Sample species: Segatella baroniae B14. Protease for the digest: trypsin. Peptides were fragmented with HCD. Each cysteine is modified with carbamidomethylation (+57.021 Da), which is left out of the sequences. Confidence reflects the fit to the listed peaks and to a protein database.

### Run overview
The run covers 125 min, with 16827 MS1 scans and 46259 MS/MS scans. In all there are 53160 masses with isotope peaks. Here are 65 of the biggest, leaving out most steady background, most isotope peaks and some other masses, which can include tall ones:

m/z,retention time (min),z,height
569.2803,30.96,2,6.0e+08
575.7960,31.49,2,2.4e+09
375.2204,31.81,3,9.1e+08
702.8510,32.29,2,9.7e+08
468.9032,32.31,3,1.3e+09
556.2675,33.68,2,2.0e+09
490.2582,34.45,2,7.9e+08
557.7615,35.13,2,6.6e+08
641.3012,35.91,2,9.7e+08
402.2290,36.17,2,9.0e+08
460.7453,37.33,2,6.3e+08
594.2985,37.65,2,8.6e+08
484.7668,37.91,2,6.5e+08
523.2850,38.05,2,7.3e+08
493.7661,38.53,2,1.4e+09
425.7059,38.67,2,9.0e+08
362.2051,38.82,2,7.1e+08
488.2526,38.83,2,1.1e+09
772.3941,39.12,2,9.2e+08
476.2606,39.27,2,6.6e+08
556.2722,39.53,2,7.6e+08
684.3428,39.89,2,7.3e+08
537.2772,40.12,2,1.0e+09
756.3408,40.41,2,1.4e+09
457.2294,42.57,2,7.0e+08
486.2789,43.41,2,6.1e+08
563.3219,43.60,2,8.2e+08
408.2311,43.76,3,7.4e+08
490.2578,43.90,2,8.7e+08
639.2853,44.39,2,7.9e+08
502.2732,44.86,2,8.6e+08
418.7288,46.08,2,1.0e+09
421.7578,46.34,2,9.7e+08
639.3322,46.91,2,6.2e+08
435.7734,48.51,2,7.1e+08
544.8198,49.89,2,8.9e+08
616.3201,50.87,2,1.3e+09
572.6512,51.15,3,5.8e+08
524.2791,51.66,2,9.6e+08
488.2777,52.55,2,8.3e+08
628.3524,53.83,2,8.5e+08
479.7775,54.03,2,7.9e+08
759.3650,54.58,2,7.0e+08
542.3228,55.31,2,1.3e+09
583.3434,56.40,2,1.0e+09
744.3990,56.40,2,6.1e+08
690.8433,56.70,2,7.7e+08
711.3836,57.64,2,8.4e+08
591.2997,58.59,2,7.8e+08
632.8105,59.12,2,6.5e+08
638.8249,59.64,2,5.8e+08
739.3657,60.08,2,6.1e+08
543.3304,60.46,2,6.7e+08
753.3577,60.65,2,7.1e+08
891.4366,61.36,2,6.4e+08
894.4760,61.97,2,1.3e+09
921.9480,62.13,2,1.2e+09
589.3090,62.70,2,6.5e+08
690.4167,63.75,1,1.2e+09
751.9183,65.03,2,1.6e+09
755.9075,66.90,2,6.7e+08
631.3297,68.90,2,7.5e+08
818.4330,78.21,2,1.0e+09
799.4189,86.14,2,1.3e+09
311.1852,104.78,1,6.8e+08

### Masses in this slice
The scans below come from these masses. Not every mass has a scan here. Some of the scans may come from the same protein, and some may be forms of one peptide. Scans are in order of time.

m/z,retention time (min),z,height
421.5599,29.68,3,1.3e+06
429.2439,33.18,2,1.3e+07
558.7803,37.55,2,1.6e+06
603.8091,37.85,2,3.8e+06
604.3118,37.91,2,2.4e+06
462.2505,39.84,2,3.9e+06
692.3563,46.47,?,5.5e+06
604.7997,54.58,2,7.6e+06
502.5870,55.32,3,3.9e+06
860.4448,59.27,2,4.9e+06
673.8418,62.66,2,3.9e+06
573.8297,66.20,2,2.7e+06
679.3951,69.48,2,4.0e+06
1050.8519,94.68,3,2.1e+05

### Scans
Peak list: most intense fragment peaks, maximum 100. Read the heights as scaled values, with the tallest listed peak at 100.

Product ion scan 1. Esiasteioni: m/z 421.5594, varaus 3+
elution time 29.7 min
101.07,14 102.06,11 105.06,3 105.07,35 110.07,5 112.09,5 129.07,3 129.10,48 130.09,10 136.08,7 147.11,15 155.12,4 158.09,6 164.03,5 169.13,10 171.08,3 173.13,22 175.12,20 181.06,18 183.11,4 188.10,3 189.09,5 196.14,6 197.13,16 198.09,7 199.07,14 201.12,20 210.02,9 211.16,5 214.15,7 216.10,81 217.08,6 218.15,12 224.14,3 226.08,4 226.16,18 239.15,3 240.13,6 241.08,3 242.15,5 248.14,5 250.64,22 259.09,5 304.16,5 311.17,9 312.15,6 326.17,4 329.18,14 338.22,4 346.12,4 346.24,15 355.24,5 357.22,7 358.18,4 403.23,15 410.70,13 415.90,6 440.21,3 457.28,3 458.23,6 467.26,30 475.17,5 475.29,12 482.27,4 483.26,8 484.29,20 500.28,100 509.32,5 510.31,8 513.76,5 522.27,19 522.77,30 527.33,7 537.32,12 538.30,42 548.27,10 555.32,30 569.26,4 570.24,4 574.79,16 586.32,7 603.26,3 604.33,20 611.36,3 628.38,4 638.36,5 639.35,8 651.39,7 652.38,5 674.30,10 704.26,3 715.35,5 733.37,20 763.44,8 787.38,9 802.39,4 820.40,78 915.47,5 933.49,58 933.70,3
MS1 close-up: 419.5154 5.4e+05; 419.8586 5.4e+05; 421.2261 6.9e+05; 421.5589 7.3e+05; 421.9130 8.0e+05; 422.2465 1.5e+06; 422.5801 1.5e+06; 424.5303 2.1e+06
Matches:
1) ISQLSEEEKAK with an M+1 precursor - 99%
Source protein: Threonine ammonia-lyase (ilvA, D8DZH1, Segatella baroniae)
Interpreted peaks: 101.07 -> immonium Q, 102.06 -> immonium E, 129.10 -> y1-H2O, 130.09 -> y1-NH3, 147.11 -> y1, 173.13 -> a2, 183.11 -> b2-H2O, 201.12 -> b2, 218.15 -> y2, 311.17 -> b3-H2O, 312.15 -> b3-NH3, 329.18 -> b3, 346.12 -> internal SEE, 346.24 -> y3, 358.18 -> y6-H2O++, 410.70 -> y7++, 457.28 -> y4-H2O, 475.17 -> internal SEEE, 475.29 -> y4, 513.76 -> b9-H2O++, 522.27 -> y9-H2O++, 522.77 -> b9++, 574.79 -> y10++, 586.32 -> y5-H2O, 604.33 -> y5, 733.37 -> y6, 787.38 -> b7, 802.39 -> y7-H2O, 820.40 -> y7, 915.47 -> y8-H2O, 933.49 -> y8

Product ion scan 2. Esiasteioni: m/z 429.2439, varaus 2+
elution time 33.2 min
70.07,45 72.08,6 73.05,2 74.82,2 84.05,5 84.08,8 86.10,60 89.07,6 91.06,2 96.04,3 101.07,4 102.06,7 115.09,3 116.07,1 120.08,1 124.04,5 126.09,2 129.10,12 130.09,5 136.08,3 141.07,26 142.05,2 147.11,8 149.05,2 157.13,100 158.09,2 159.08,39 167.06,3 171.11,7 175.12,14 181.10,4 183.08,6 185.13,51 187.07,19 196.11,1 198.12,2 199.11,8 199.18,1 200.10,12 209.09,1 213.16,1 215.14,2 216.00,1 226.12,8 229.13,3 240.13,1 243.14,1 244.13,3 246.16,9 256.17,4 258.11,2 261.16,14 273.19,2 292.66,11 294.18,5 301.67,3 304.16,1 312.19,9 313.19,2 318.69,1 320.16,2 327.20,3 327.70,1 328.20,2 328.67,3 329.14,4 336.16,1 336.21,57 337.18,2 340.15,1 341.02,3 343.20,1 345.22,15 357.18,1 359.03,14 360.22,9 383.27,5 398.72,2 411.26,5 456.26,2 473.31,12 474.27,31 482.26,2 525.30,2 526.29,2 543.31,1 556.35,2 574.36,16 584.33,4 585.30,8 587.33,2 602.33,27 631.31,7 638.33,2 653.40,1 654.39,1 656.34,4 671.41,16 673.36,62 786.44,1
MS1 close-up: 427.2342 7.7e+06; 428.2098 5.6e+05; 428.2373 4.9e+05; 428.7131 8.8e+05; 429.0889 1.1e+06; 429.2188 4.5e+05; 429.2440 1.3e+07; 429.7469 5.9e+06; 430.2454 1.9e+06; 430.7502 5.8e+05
Matches:
1) ALAQEVAR - 99%
Source protein: 3-oxoacyl-[acyl-carrier-protein] reductase (PBR_1472, D8DTI8, Segatella baroniae)
Interpreted peaks: 72.08 -> immonium V, 84.05 -> immonium E-H2O, 86.10 -> immonium L/I, 101.07 -> immonium Q, 102.06 -> immonium E, 157.13 -> a2, 158.09 -> y1-NH3, 171.11 -> internal VA, 175.12 -> y1, 185.13 -> b2, 200.10 -> internal AQ, 229.13 -> y2-NH3, 246.16 -> y2, 256.17 -> b3, 258.11 -> internal QE, 292.66 -> y5-H2O++, 301.67 -> y5++, 313.19 -> internal LAQ, 328.20 -> y3-NH3, 328.67 -> y6-NH3++, 329.14 -> internal AQE, 337.18 -> y6++, 345.22 -> y3, 357.18 -> internal QEV, 456.26 -> y4-H2O, 474.27 -> y4, 585.30 -> y5-NH3, 602.33 -> y5, 656.34 -> y6-NH3, 673.36 -> y6, 786.44 -> y7
Probably co-isolated: GEPTLVNK [z=2] - 147.11 -> y1, 187.07 -> b2, 261.16 -> y2, 360.22 -> y3, 473.31 -> y4, 574.36 -> y5, 671.41 -> y6

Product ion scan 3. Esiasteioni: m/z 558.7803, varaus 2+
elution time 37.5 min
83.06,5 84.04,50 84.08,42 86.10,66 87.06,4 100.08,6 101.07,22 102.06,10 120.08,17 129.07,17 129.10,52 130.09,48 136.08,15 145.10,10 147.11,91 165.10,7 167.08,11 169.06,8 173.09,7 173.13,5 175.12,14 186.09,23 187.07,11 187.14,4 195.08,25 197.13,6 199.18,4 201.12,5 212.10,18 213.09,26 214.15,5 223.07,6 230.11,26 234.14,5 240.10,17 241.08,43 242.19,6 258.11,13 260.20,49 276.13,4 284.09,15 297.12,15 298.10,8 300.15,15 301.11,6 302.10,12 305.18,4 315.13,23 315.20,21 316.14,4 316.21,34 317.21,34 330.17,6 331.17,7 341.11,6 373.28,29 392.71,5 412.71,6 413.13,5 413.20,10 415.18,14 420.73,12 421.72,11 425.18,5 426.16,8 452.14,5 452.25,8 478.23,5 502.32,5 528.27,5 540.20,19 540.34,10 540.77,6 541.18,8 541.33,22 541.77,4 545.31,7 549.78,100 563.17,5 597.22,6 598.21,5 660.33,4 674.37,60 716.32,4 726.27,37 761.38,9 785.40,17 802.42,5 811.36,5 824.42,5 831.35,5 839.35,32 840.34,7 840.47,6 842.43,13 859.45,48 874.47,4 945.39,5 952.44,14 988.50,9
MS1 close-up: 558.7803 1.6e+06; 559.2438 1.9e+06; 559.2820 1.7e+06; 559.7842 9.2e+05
Matches:
1) QEGQDGELLK - 99%
Source protein: 3-oxoacyl-[acyl-carrier-protein] reductase (PBR_1472, D8DTI8, Segatella baroniae)
Interpreted peaks: 84.04 -> immonium E-H2O, 84.08 -> immonium K-NH3, 86.10 -> immonium L/I, 101.07 -> a1, 102.06 -> immonium E, 129.10 -> y1-H2O, 130.09 -> y1-NH3, 147.11 -> y1, 169.06 -> internal EG-H2O, 186.09 -> internal GQ, 187.07 -> internal EG, 230.11 -> a2, 240.10 -> b2-H2O, 241.08 -> b2-NH3, 242.19 -> y2-H2O, 258.11 -> b2, 260.20 -> y2, 284.09 -> internal DGE-H2O, 297.12 -> b3-H2O, 298.10 -> b3-NH3, 300.15 -> internal GEL, 301.11 -> internal GQD, 302.10 -> internal DGE, 315.13 -> b3, 373.28 -> y3, 392.71 -> y7-H2O++, 415.18 -> internal DGEL, 421.72 -> y8-NH3++, 425.18 -> b4-H2O, 426.16 -> b4-NH3, 502.32 -> y4, 540.20 -> b5-H2O, 541.33 -> y5-H2O, 549.78 -> precursor-H2O++, 597.22 -> b6-H2O, 598.21 -> b6-NH3, 674.37 -> y6, 726.27 -> b7-H2O, 785.40 -> y7-NH3, 802.42 -> y7, 839.35 -> b8-H2O, 840.34 -> b8-NH3, 842.43 -> y8-NH3, 859.45 -> y8, 952.44 -> b9-H2O, 988.50 -> y9

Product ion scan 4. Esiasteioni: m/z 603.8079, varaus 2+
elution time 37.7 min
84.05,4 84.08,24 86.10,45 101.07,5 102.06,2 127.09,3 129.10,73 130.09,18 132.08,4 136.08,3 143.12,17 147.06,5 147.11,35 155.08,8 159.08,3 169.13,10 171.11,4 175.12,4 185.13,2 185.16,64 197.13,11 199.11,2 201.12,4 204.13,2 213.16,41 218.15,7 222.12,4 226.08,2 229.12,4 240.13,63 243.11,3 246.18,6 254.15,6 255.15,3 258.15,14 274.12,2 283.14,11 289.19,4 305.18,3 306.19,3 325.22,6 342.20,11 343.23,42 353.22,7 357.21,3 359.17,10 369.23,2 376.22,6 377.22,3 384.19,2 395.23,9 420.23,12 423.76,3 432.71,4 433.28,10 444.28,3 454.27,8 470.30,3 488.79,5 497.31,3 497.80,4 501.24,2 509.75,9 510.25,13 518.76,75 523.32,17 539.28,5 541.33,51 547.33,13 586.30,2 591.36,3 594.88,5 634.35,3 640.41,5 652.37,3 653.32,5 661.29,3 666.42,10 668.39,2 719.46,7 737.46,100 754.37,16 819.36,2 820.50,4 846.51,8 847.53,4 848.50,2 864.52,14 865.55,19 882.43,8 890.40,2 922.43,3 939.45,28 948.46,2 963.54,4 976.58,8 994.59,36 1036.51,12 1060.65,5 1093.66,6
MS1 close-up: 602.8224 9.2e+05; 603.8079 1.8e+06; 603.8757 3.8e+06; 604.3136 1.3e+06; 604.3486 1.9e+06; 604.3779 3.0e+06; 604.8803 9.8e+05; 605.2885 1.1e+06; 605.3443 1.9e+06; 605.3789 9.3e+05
Matches:
1) GLPGQTNYSAAK - 99%
Source protein: 3-oxoacyl-[acyl-carrier-protein] reductase (PBR_1472, D8DTI8, Segatella baroniae)
Interpreted peaks: 84.05 -> immonium Q-NH3, 84.08 -> immonium K-NH3, 86.10 -> immonium L/I, 101.07 -> immonium Q, 129.10 -> y1-H2O, 130.09 -> y1-NH3, 136.08 -> immonium Y, 143.12 -> a2, 147.11 -> y1, 171.11 -> b2, 201.12 -> y2-NH3, 218.15 -> y2, 283.14 -> internal PGQ, 289.19 -> y3, 376.22 -> y4, 384.19 -> internal PGQT, 432.71 -> y8-H2O++, 509.75 -> y10-H2O++, 510.25 -> y10-NH3++, 518.76 -> y10++, 539.28 -> y5, 653.32 -> y6, 661.29 -> internal PGQTNY, 754.37 -> y7, 882.43 -> y8, 922.43 -> y9-NH3, 939.45 -> y9, 1036.51 -> y10
Probably co-isolated: IVEKPVPTPVK [z=2] - 213.16 -> b2, 246.18 -> y2, 342.20 -> b3, 343.23 -> y3, 444.28 -> y4, 470.30 -> b4, 541.33 -> y5, 640.41 -> y6, 666.42 -> b6, 737.46 -> y7, 864.52 -> b8, 865.55 -> y8, 994.59 -> y9, 1060.65 -> b10, 1093.66 -> y10

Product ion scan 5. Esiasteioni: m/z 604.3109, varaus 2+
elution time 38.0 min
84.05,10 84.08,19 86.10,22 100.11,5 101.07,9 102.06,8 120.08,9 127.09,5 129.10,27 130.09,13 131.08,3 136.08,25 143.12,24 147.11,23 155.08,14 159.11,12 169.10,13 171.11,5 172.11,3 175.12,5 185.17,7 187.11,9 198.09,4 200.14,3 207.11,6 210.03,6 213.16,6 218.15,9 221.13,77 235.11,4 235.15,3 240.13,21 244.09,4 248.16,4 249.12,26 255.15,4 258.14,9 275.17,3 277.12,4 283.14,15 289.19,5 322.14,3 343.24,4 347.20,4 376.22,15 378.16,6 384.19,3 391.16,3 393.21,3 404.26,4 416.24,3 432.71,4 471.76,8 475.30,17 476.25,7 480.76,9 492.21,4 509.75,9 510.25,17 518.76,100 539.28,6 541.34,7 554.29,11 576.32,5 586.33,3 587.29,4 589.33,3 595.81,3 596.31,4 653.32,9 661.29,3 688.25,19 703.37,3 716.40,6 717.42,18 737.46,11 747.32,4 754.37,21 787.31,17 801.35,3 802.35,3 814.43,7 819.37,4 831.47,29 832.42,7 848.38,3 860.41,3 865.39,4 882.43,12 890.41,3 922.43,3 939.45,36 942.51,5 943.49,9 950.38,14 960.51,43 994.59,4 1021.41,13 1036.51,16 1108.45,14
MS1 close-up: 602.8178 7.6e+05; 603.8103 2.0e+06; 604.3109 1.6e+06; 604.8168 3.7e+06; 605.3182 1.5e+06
Matches:
1) GLPGQTNYSAAK with an M+1 precursor - 99%
Source protein: 3-oxoacyl-[acyl-carrier-protein] reductase (PBR_1472, D8DTI8, Segatella baroniae)
Interpreted peaks: 86.10 -> immonium L/I, 101.07 -> immonium Q, 129.10 -> y1-H2O, 130.09 -> y1-NH3, 136.08 -> immonium Y, 143.12 -> a2, 147.11 -> y1, 171.11 -> b2, 200.14 -> y2-H2O, 218.15 -> y2, 283.14 -> internal PGQ, 289.19 -> y3, 322.14 -> internal YSA, 376.22 -> y4, 384.19 -> internal PGQT, 432.71 -> y8-H2O++, 509.75 -> y10-H2O++, 510.25 -> y10-NH3++, 518.76 -> y10++, 539.28 -> y5, 554.29 -> b6, 653.32 -> y6, 661.29 -> internal PGQTNY, 754.37 -> y7, 882.43 -> y8, 922.43 -> y9-NH3, 939.45 -> y9, 1036.51 -> y10

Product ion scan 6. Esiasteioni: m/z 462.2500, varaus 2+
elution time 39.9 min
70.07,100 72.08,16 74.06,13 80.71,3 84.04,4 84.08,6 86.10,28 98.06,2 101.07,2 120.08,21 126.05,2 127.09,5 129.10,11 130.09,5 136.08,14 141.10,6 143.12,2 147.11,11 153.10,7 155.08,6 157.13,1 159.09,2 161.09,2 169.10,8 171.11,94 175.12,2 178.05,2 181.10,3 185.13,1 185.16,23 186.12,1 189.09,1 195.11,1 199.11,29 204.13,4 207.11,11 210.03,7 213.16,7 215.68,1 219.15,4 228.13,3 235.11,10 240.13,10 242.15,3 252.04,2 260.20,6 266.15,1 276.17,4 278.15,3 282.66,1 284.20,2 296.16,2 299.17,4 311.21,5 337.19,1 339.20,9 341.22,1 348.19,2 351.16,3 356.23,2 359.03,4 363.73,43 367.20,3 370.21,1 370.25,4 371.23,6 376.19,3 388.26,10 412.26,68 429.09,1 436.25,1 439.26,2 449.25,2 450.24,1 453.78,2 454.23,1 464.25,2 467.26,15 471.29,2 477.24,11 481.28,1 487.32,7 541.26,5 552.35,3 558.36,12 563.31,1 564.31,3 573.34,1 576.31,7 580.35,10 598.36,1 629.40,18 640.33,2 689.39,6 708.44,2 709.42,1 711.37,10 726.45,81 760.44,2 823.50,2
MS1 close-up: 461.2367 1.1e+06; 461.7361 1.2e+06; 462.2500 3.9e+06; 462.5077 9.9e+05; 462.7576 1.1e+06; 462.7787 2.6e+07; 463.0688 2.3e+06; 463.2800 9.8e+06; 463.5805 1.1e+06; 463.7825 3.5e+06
Matches:
1) YALVTGGSR - 90%
Source protein: 3-oxoacyl-[acyl-carrier-protein] reductase (PBR_1472, D8DTI8, Segatella baroniae)
Interpreted peaks: 72.08 -> immonium V, 74.06 -> immonium T, 86.10 -> immonium L/I, 136.08 -> immonium Y, 175.12 -> y1, 207.11 -> a2, 235.11 -> b2, 348.19 -> b3, 376.19 -> y4, 477.24 -> y5, 576.31 -> y6, 689.39 -> y7, 760.44 -> y8
Probably co-isolated: VIAVSSYGK [z=2] - 147.11 -> y1, 204.13 -> y2, 213.16 -> b2, 284.20 -> b3, 367.20 -> y3, 454.23 -> y4, 541.26 -> y5, 640.33 -> y6, 711.37 -> y7

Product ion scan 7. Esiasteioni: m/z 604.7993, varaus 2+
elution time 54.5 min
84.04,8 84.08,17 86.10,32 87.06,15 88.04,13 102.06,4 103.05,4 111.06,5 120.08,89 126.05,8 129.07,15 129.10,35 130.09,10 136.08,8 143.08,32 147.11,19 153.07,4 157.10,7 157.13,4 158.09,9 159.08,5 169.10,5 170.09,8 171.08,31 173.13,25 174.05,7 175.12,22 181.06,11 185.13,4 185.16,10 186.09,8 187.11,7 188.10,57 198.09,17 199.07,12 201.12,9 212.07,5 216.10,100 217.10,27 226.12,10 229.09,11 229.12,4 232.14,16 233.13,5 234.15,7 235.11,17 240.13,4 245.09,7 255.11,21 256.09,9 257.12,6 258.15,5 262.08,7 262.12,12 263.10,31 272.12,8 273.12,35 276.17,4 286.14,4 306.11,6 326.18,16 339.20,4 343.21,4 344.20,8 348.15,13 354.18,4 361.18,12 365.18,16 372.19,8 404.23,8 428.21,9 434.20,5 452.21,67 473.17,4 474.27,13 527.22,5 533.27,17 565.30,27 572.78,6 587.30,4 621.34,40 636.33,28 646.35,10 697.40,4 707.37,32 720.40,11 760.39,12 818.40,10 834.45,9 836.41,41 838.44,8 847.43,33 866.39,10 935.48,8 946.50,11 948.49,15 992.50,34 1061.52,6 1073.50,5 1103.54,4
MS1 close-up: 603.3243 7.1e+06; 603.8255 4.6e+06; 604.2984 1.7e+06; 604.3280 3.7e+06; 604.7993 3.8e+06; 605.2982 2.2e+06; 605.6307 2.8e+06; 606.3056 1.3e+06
Matches:
1) FDVSNLEQTR - 99%
Source protein: 3-oxoacyl-[acyl-carrier-protein] reductase (PBR_1472, D8DTI8, Segatella baroniae)
Interpreted peaks: 84.04 -> immonium E-H2O, 86.10 -> immonium L/I, 87.06 -> immonium N, 88.04 -> immonium D, 102.06 -> immonium E, 120.08 -> immonium F, 158.09 -> y1-NH3, 175.12 -> y1, 235.11 -> a2, 245.09 -> b2-H2O, 263.10 -> b2, 276.17 -> y2, 372.19 -> y6-NH3++, 404.23 -> y3, 533.27 -> y4, 646.35 -> y5, 760.39 -> y6, 847.43 -> y7, 946.50 -> y8, 1061.52 -> y9

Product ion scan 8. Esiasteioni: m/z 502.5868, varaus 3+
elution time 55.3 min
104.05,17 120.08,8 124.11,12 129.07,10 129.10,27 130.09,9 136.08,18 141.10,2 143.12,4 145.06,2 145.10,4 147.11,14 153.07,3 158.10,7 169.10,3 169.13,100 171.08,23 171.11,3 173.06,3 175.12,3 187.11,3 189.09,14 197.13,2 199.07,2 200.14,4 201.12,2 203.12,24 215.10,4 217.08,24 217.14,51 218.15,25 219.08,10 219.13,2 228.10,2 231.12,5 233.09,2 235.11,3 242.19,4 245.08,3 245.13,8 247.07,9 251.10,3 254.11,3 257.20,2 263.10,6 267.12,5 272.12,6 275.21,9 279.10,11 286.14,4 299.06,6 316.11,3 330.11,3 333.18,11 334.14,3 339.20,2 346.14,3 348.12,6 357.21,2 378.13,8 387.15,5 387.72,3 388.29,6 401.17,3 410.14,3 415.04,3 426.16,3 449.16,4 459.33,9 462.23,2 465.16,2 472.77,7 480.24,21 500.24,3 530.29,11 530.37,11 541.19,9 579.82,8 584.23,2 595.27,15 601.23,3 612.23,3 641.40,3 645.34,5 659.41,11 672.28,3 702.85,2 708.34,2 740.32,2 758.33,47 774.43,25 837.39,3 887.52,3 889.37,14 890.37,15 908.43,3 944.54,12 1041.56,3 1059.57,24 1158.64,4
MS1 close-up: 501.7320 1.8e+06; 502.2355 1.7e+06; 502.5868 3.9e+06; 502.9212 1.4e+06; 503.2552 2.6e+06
Matches:
1) TDMVDGLDEAALKK - 99%
Source protein: 3-oxoacyl-[acyl-carrier-protein] reductase (PBR_1472, D8DTI8, Segatella baroniae)
Interpreted peaks: 104.05 -> immonium M, 129.10 -> y1-H2O, 130.09 -> y1-NH3, 147.11 -> y1, 189.09 -> a2, 199.07 -> b2-H2O, 217.08 -> b2, 257.20 -> y2-H2O, 272.12 -> internal VDG, 275.21 -> y2, 286.14 -> internal DGL, 316.11 -> internal DEA, 330.11 -> b3-H2O, 348.12 -> b3, 387.15 -> internal DEAA, 387.72 -> y7++, 388.29 -> y3, 401.17 -> internal DGLD, 459.33 -> y4, 472.77 -> y9++, 530.29 -> y10++, 530.37 -> y5, 579.82 -> y11++, 601.23 -> b6-H2O, 641.40 -> y6-H2O, 645.34 -> y12++, 659.41 -> y6, 702.85 -> y13++, 774.43 -> y7, 887.52 -> y8, 944.54 -> y9, 1041.56 -> y10-H2O, 1059.57 -> y10, 1158.64 -> y11
Probably co-isolated: LMYDFDAK [z=2] - 218.15 -> y2, 245.13 -> b2, 333.18 -> y3, 480.24 -> y4, 595.27 -> y5, 758.33 -> y6, 889.37 -> y7

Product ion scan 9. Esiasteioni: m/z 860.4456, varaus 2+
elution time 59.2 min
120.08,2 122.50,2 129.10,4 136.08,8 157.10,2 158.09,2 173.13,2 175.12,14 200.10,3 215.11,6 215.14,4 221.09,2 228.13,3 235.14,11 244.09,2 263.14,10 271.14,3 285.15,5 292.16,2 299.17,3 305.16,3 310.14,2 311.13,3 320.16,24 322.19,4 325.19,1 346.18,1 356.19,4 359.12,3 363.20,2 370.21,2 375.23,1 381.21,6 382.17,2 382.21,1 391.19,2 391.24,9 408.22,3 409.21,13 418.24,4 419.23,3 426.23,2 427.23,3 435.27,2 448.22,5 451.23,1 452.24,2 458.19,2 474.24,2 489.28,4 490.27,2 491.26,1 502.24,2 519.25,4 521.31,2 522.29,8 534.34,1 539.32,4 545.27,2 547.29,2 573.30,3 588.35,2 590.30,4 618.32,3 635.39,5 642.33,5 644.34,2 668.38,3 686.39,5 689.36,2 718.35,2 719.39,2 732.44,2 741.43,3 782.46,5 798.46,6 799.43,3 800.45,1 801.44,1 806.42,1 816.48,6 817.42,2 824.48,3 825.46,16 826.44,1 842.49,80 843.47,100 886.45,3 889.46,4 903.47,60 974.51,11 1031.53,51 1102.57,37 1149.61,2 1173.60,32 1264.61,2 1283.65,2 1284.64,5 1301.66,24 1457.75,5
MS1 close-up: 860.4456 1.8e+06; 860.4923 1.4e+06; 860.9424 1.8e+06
Matches:
1) VYGVQAAGAPSMVNSIR - 99%
Source protein: Threonine ammonia-lyase (ilvA, D8DZH1, Segatella baroniae)
Interpreted peaks: 129.10 -> internal GV-CO, 136.08 -> immonium Y, 157.10 -> internal GV, 158.09 -> y1-NH3, 175.12 -> y1, 200.10 -> internal QA, 221.09 -> internal YG, 228.13 -> internal VQ, 235.14 -> a2, 263.14 -> b2, 271.14 -> internal QAA, 285.15 -> internal GVQ, 292.16 -> a3, 299.17 -> internal VQA, 320.16 -> b3, 356.19 -> internal GVQA, 370.21 -> internal VQAA, 375.23 -> y3, 419.23 -> b4, 448.22 -> internal YGVQ, 452.24 -> y8++, 489.28 -> y4, 547.29 -> b5, 588.35 -> y5, 618.32 -> b6, 642.33 -> y13-H2O++, 689.36 -> b7, 719.39 -> y6, 806.42 -> y7, 817.42 -> b9, 886.45 -> y8-NH3, 903.47 -> y8, 974.51 -> y9, 1031.53 -> y10, 1102.57 -> y11, 1173.60 -> y12, 1283.65 -> y13-H2O, 1284.64 -> y13-NH3, 1301.66 -> y13, 1457.75 -> y15
Probably co-isolated: NEDVLFIPTEADKTK [z=2] - 244.09 -> b2, 359.12 -> b3, 458.19 -> b4, 889.46 -> y8, 1149.61 -> y10

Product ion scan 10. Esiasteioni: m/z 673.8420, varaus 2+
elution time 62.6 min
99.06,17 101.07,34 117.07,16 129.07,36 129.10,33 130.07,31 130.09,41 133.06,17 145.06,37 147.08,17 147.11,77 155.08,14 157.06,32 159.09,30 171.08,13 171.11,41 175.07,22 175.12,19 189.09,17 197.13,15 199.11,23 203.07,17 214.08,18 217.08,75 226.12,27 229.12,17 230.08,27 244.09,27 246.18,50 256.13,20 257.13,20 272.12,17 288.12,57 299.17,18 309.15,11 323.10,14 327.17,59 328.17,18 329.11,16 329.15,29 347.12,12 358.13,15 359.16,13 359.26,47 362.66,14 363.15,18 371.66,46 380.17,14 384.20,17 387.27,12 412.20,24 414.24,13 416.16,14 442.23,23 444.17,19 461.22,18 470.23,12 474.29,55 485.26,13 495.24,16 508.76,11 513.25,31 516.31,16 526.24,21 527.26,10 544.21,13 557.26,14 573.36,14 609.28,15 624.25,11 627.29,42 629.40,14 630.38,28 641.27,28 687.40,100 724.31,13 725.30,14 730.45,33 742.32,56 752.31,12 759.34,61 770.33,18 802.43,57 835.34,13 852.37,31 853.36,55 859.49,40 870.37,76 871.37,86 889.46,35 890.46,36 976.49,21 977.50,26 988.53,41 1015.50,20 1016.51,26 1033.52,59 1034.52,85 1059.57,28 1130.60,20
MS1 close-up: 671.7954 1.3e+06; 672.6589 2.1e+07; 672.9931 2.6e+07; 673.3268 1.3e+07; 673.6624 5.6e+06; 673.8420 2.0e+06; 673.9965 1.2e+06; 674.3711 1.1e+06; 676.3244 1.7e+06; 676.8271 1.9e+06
Matches:
1) TDAAEETLELVR - 90%
Source protein: 3-oxoacyl-[acyl-carrier-protein] reductase (PBR_1472, D8DTI8, Segatella baroniae)
Interpreted peaks: 175.12 -> y1, 189.09 -> a2, 217.08 -> b2, 288.12 -> b3, 359.16 -> b4, 387.27 -> y3, 516.31 -> y4, 629.40 -> y5, 730.45 -> y6, 859.49 -> y7, 988.53 -> y8, 1059.57 -> y9, 1130.60 -> y10
Probably co-isolated: TPGAWNDQIGSSDGGVDLVK [z=3] - 147.11 -> y1, 199.11 -> b2, 246.18 -> y2, 256.13 -> b3, 327.17 -> b4, 359.26 -> y3, 474.29 -> y4, 513.25 -> b5, 573.36 -> y5, 627.29 -> b6, 630.38 -> y6, 687.40 -> y7, 742.32 -> b7, 802.43 -> y8, 870.37 -> b8, 889.46 -> y9, 976.49 -> y10, 1033.52 -> y11

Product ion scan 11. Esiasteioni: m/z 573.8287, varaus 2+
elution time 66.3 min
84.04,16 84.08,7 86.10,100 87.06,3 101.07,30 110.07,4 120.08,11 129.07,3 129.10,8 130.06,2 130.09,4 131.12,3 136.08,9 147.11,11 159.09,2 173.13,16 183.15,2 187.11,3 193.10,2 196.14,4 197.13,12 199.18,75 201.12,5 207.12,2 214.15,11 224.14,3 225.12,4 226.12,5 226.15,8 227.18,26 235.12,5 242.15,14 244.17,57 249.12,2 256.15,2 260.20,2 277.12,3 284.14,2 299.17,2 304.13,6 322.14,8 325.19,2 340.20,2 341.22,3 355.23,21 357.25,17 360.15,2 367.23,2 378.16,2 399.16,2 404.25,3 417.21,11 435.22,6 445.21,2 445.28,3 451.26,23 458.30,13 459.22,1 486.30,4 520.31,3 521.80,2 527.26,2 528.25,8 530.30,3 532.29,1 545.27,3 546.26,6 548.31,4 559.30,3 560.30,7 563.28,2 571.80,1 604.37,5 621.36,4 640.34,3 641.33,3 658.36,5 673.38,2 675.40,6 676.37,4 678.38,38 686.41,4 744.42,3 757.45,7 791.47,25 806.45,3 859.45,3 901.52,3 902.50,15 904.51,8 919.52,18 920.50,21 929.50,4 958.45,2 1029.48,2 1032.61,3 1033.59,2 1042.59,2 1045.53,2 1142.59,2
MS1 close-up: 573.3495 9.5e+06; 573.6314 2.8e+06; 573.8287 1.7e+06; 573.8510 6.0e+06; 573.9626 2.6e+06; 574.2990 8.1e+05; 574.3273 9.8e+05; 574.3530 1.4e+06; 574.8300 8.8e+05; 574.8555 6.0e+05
Matches:
1) IINMASLSGLK - 99%
Source protein: 3-oxoacyl-[acyl-carrier-protein] reductase (PBR_1472, D8DTI8, Segatella baroniae)
Interpreted peaks: 84.08 -> immonium K-NH3, 86.10 -> immonium L/I, 87.06 -> immonium N, 129.10 -> y1-H2O, 130.09 -> y1-NH3, 147.11 -> y1, 199.18 -> a2, 227.18 -> b2, 260.20 -> y2, 341.22 -> b3, 404.25 -> y4, 604.37 -> y6, 675.40 -> y7, 806.45 -> y8
Probably co-isolated: LLQIGYTLPK [z=2] - 244.17 -> y2, 355.23 -> b3, 357.25 -> y3, 458.30 -> y4, 621.36 -> y5, 678.38 -> y6, 791.47 -> y7, 919.52 -> y8, 1032.61 -> y9

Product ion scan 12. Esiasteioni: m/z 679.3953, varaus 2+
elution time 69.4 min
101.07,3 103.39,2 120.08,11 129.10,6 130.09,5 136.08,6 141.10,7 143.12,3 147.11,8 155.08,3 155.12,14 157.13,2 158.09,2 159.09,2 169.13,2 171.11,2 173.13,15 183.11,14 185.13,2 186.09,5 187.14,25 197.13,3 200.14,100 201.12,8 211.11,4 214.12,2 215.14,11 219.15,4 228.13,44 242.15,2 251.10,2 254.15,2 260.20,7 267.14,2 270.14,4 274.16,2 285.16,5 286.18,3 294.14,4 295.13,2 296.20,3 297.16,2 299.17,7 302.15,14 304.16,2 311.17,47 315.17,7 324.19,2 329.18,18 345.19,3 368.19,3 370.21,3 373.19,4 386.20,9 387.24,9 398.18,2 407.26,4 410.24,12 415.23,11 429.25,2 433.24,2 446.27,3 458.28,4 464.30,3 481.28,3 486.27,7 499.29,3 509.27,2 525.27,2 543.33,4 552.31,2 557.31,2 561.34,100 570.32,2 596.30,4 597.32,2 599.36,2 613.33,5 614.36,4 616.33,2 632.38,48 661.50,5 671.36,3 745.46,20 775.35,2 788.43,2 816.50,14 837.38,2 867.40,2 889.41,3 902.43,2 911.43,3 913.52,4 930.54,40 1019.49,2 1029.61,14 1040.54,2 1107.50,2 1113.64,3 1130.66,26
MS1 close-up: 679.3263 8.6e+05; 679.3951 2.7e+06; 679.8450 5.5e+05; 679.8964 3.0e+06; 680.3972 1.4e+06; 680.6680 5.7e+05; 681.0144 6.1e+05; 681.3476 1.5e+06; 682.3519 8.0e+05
Matches:
1) NITVNAIAPGFIK - 99%
Source protein: 3-oxoacyl-[acyl-carrier-protein] reductase (PBR_1472, D8DTI8, Segatella baroniae)
Interpreted peaks: 120.08 -> immonium F, 129.10 -> y1-H2O, 130.09 -> y1-NH3, 147.11 -> y1, 155.08 -> internal PG, 157.13 -> internal AI-CO, 158.09 -> internal NA-CO, 173.13 -> internal TV-CO, 183.11 -> internal TV-H2O, 185.13 -> internal AI, 186.09 -> internal NA, 187.14 -> internal IT-CO, 197.13 -> internal IT-H2O, 200.14 -> a2, 201.12 -> internal TV, 211.11 -> b2-NH3, 214.12 -> internal VN, 215.14 -> internal IT, 228.13 -> b2, 260.20 -> y2, 285.16 -> internal VNA, 297.16 -> internal TVN-H2O, 299.17 -> internal NAI, 302.15 -> internal PGF, 311.17 -> b3-H2O, 315.17 -> internal TVN, 329.18 -> b3, 370.21 -> internal NAIA, 373.19 -> internal APGF, 386.20 -> internal TVNA, 407.26 -> y3, 410.24 -> b4-H2O, 415.23 -> internal PGFI, 557.31 -> y11-NH3++, 561.34 -> y5, 596.30 -> b6-NH3, 613.33 -> b6, 632.38 -> y6, 745.46 -> y7, 816.50 -> y8, 913.52 -> y9-NH3, 930.54 -> y9, 1029.61 -> y10, 1113.64 -> y11-NH3, 1130.66 -> y11

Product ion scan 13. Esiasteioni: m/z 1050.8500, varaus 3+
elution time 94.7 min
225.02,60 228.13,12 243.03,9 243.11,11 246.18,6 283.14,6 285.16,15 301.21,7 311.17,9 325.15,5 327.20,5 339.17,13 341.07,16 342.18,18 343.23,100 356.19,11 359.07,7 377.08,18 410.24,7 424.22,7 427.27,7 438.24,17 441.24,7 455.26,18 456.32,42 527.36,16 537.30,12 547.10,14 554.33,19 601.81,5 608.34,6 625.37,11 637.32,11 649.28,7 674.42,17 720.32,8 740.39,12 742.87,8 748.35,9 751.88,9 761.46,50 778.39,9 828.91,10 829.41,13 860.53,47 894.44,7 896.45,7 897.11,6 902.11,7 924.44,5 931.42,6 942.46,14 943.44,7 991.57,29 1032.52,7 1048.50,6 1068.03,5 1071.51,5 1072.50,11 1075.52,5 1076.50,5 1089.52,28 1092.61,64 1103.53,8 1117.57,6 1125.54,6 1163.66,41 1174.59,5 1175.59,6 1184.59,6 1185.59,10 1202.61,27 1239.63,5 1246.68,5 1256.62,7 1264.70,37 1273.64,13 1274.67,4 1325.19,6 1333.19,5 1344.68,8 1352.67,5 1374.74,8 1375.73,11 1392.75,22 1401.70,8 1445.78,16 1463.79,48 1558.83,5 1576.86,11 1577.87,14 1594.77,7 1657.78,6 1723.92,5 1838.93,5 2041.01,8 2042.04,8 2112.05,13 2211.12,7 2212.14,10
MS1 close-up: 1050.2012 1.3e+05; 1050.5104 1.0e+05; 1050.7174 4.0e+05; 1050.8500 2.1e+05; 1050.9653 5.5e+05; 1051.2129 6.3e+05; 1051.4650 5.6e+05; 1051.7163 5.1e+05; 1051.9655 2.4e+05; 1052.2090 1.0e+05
Matches: no reliable match

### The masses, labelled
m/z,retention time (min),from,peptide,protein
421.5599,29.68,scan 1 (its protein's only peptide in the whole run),ISQLSEEEKAK with an M+1 precursor,ilvA (rests on one peptide)
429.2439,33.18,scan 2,ALAQEVAR,3-oxoacyl-[acyl-carrier-protein] reductase (D8DTI8)
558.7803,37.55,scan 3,QEGQDGELLK,3-oxoacyl-[acyl-carrier-protein] reductase (D8DTI8)
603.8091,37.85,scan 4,GLPGQTNYSAAK,3-oxoacyl-[acyl-carrier-protein] reductase (D8DTI8)
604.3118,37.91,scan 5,GLPGQTNYSAAK with an M+1 precursor,3-oxoacyl-[acyl-carrier-protein] reductase (D8DTI8)
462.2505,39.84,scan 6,YALVTGGSR,3-oxoacyl-[acyl-carrier-protein] reductase (D8DTI8)
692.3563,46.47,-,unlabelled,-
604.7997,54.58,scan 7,FDVSNLEQTR,3-oxoacyl-[acyl-carrier-protein] reductase (D8DTI8)
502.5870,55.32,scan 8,TDMVDGLDEAALKK,3-oxoacyl-[acyl-carrier-protein] reductase (D8DTI8)
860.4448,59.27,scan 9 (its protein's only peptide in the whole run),VYGVQAAGAPSMVNSIR,ilvA (rests on one peptide)
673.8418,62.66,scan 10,TDAAEETLELVR,3-oxoacyl-[acyl-carrier-protein] reductase (D8DTI8)
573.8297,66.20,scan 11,IINMASLSGLK,3-oxoacyl-[acyl-carrier-protein] reductase (D8DTI8)
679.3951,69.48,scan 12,NITVNAIAPGFIK,3-oxoacyl-[acyl-carrier-protein] reductase (D8DTI8)
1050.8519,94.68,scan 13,unlabelled,-

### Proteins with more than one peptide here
- Scans 1 and 9: 2 peptides of Threonine ammonia-lyase (ilvA, D8DZH1, Segatella baroniae). These scans cover residues 57-67 and 196-212 of its 403 residues.
- Scans 2, 3, 4, 5, 6, 7, 8, 10, 11 and 12: 9 peptides of 3-oxoacyl-[acyl-carrier-protein] reductase (PBR_1472, D8DTI8, Segatella baroniae). These scans cover residues 3-11, 36-67, 135-157, 166-173 and 175-201 of its 242 residues.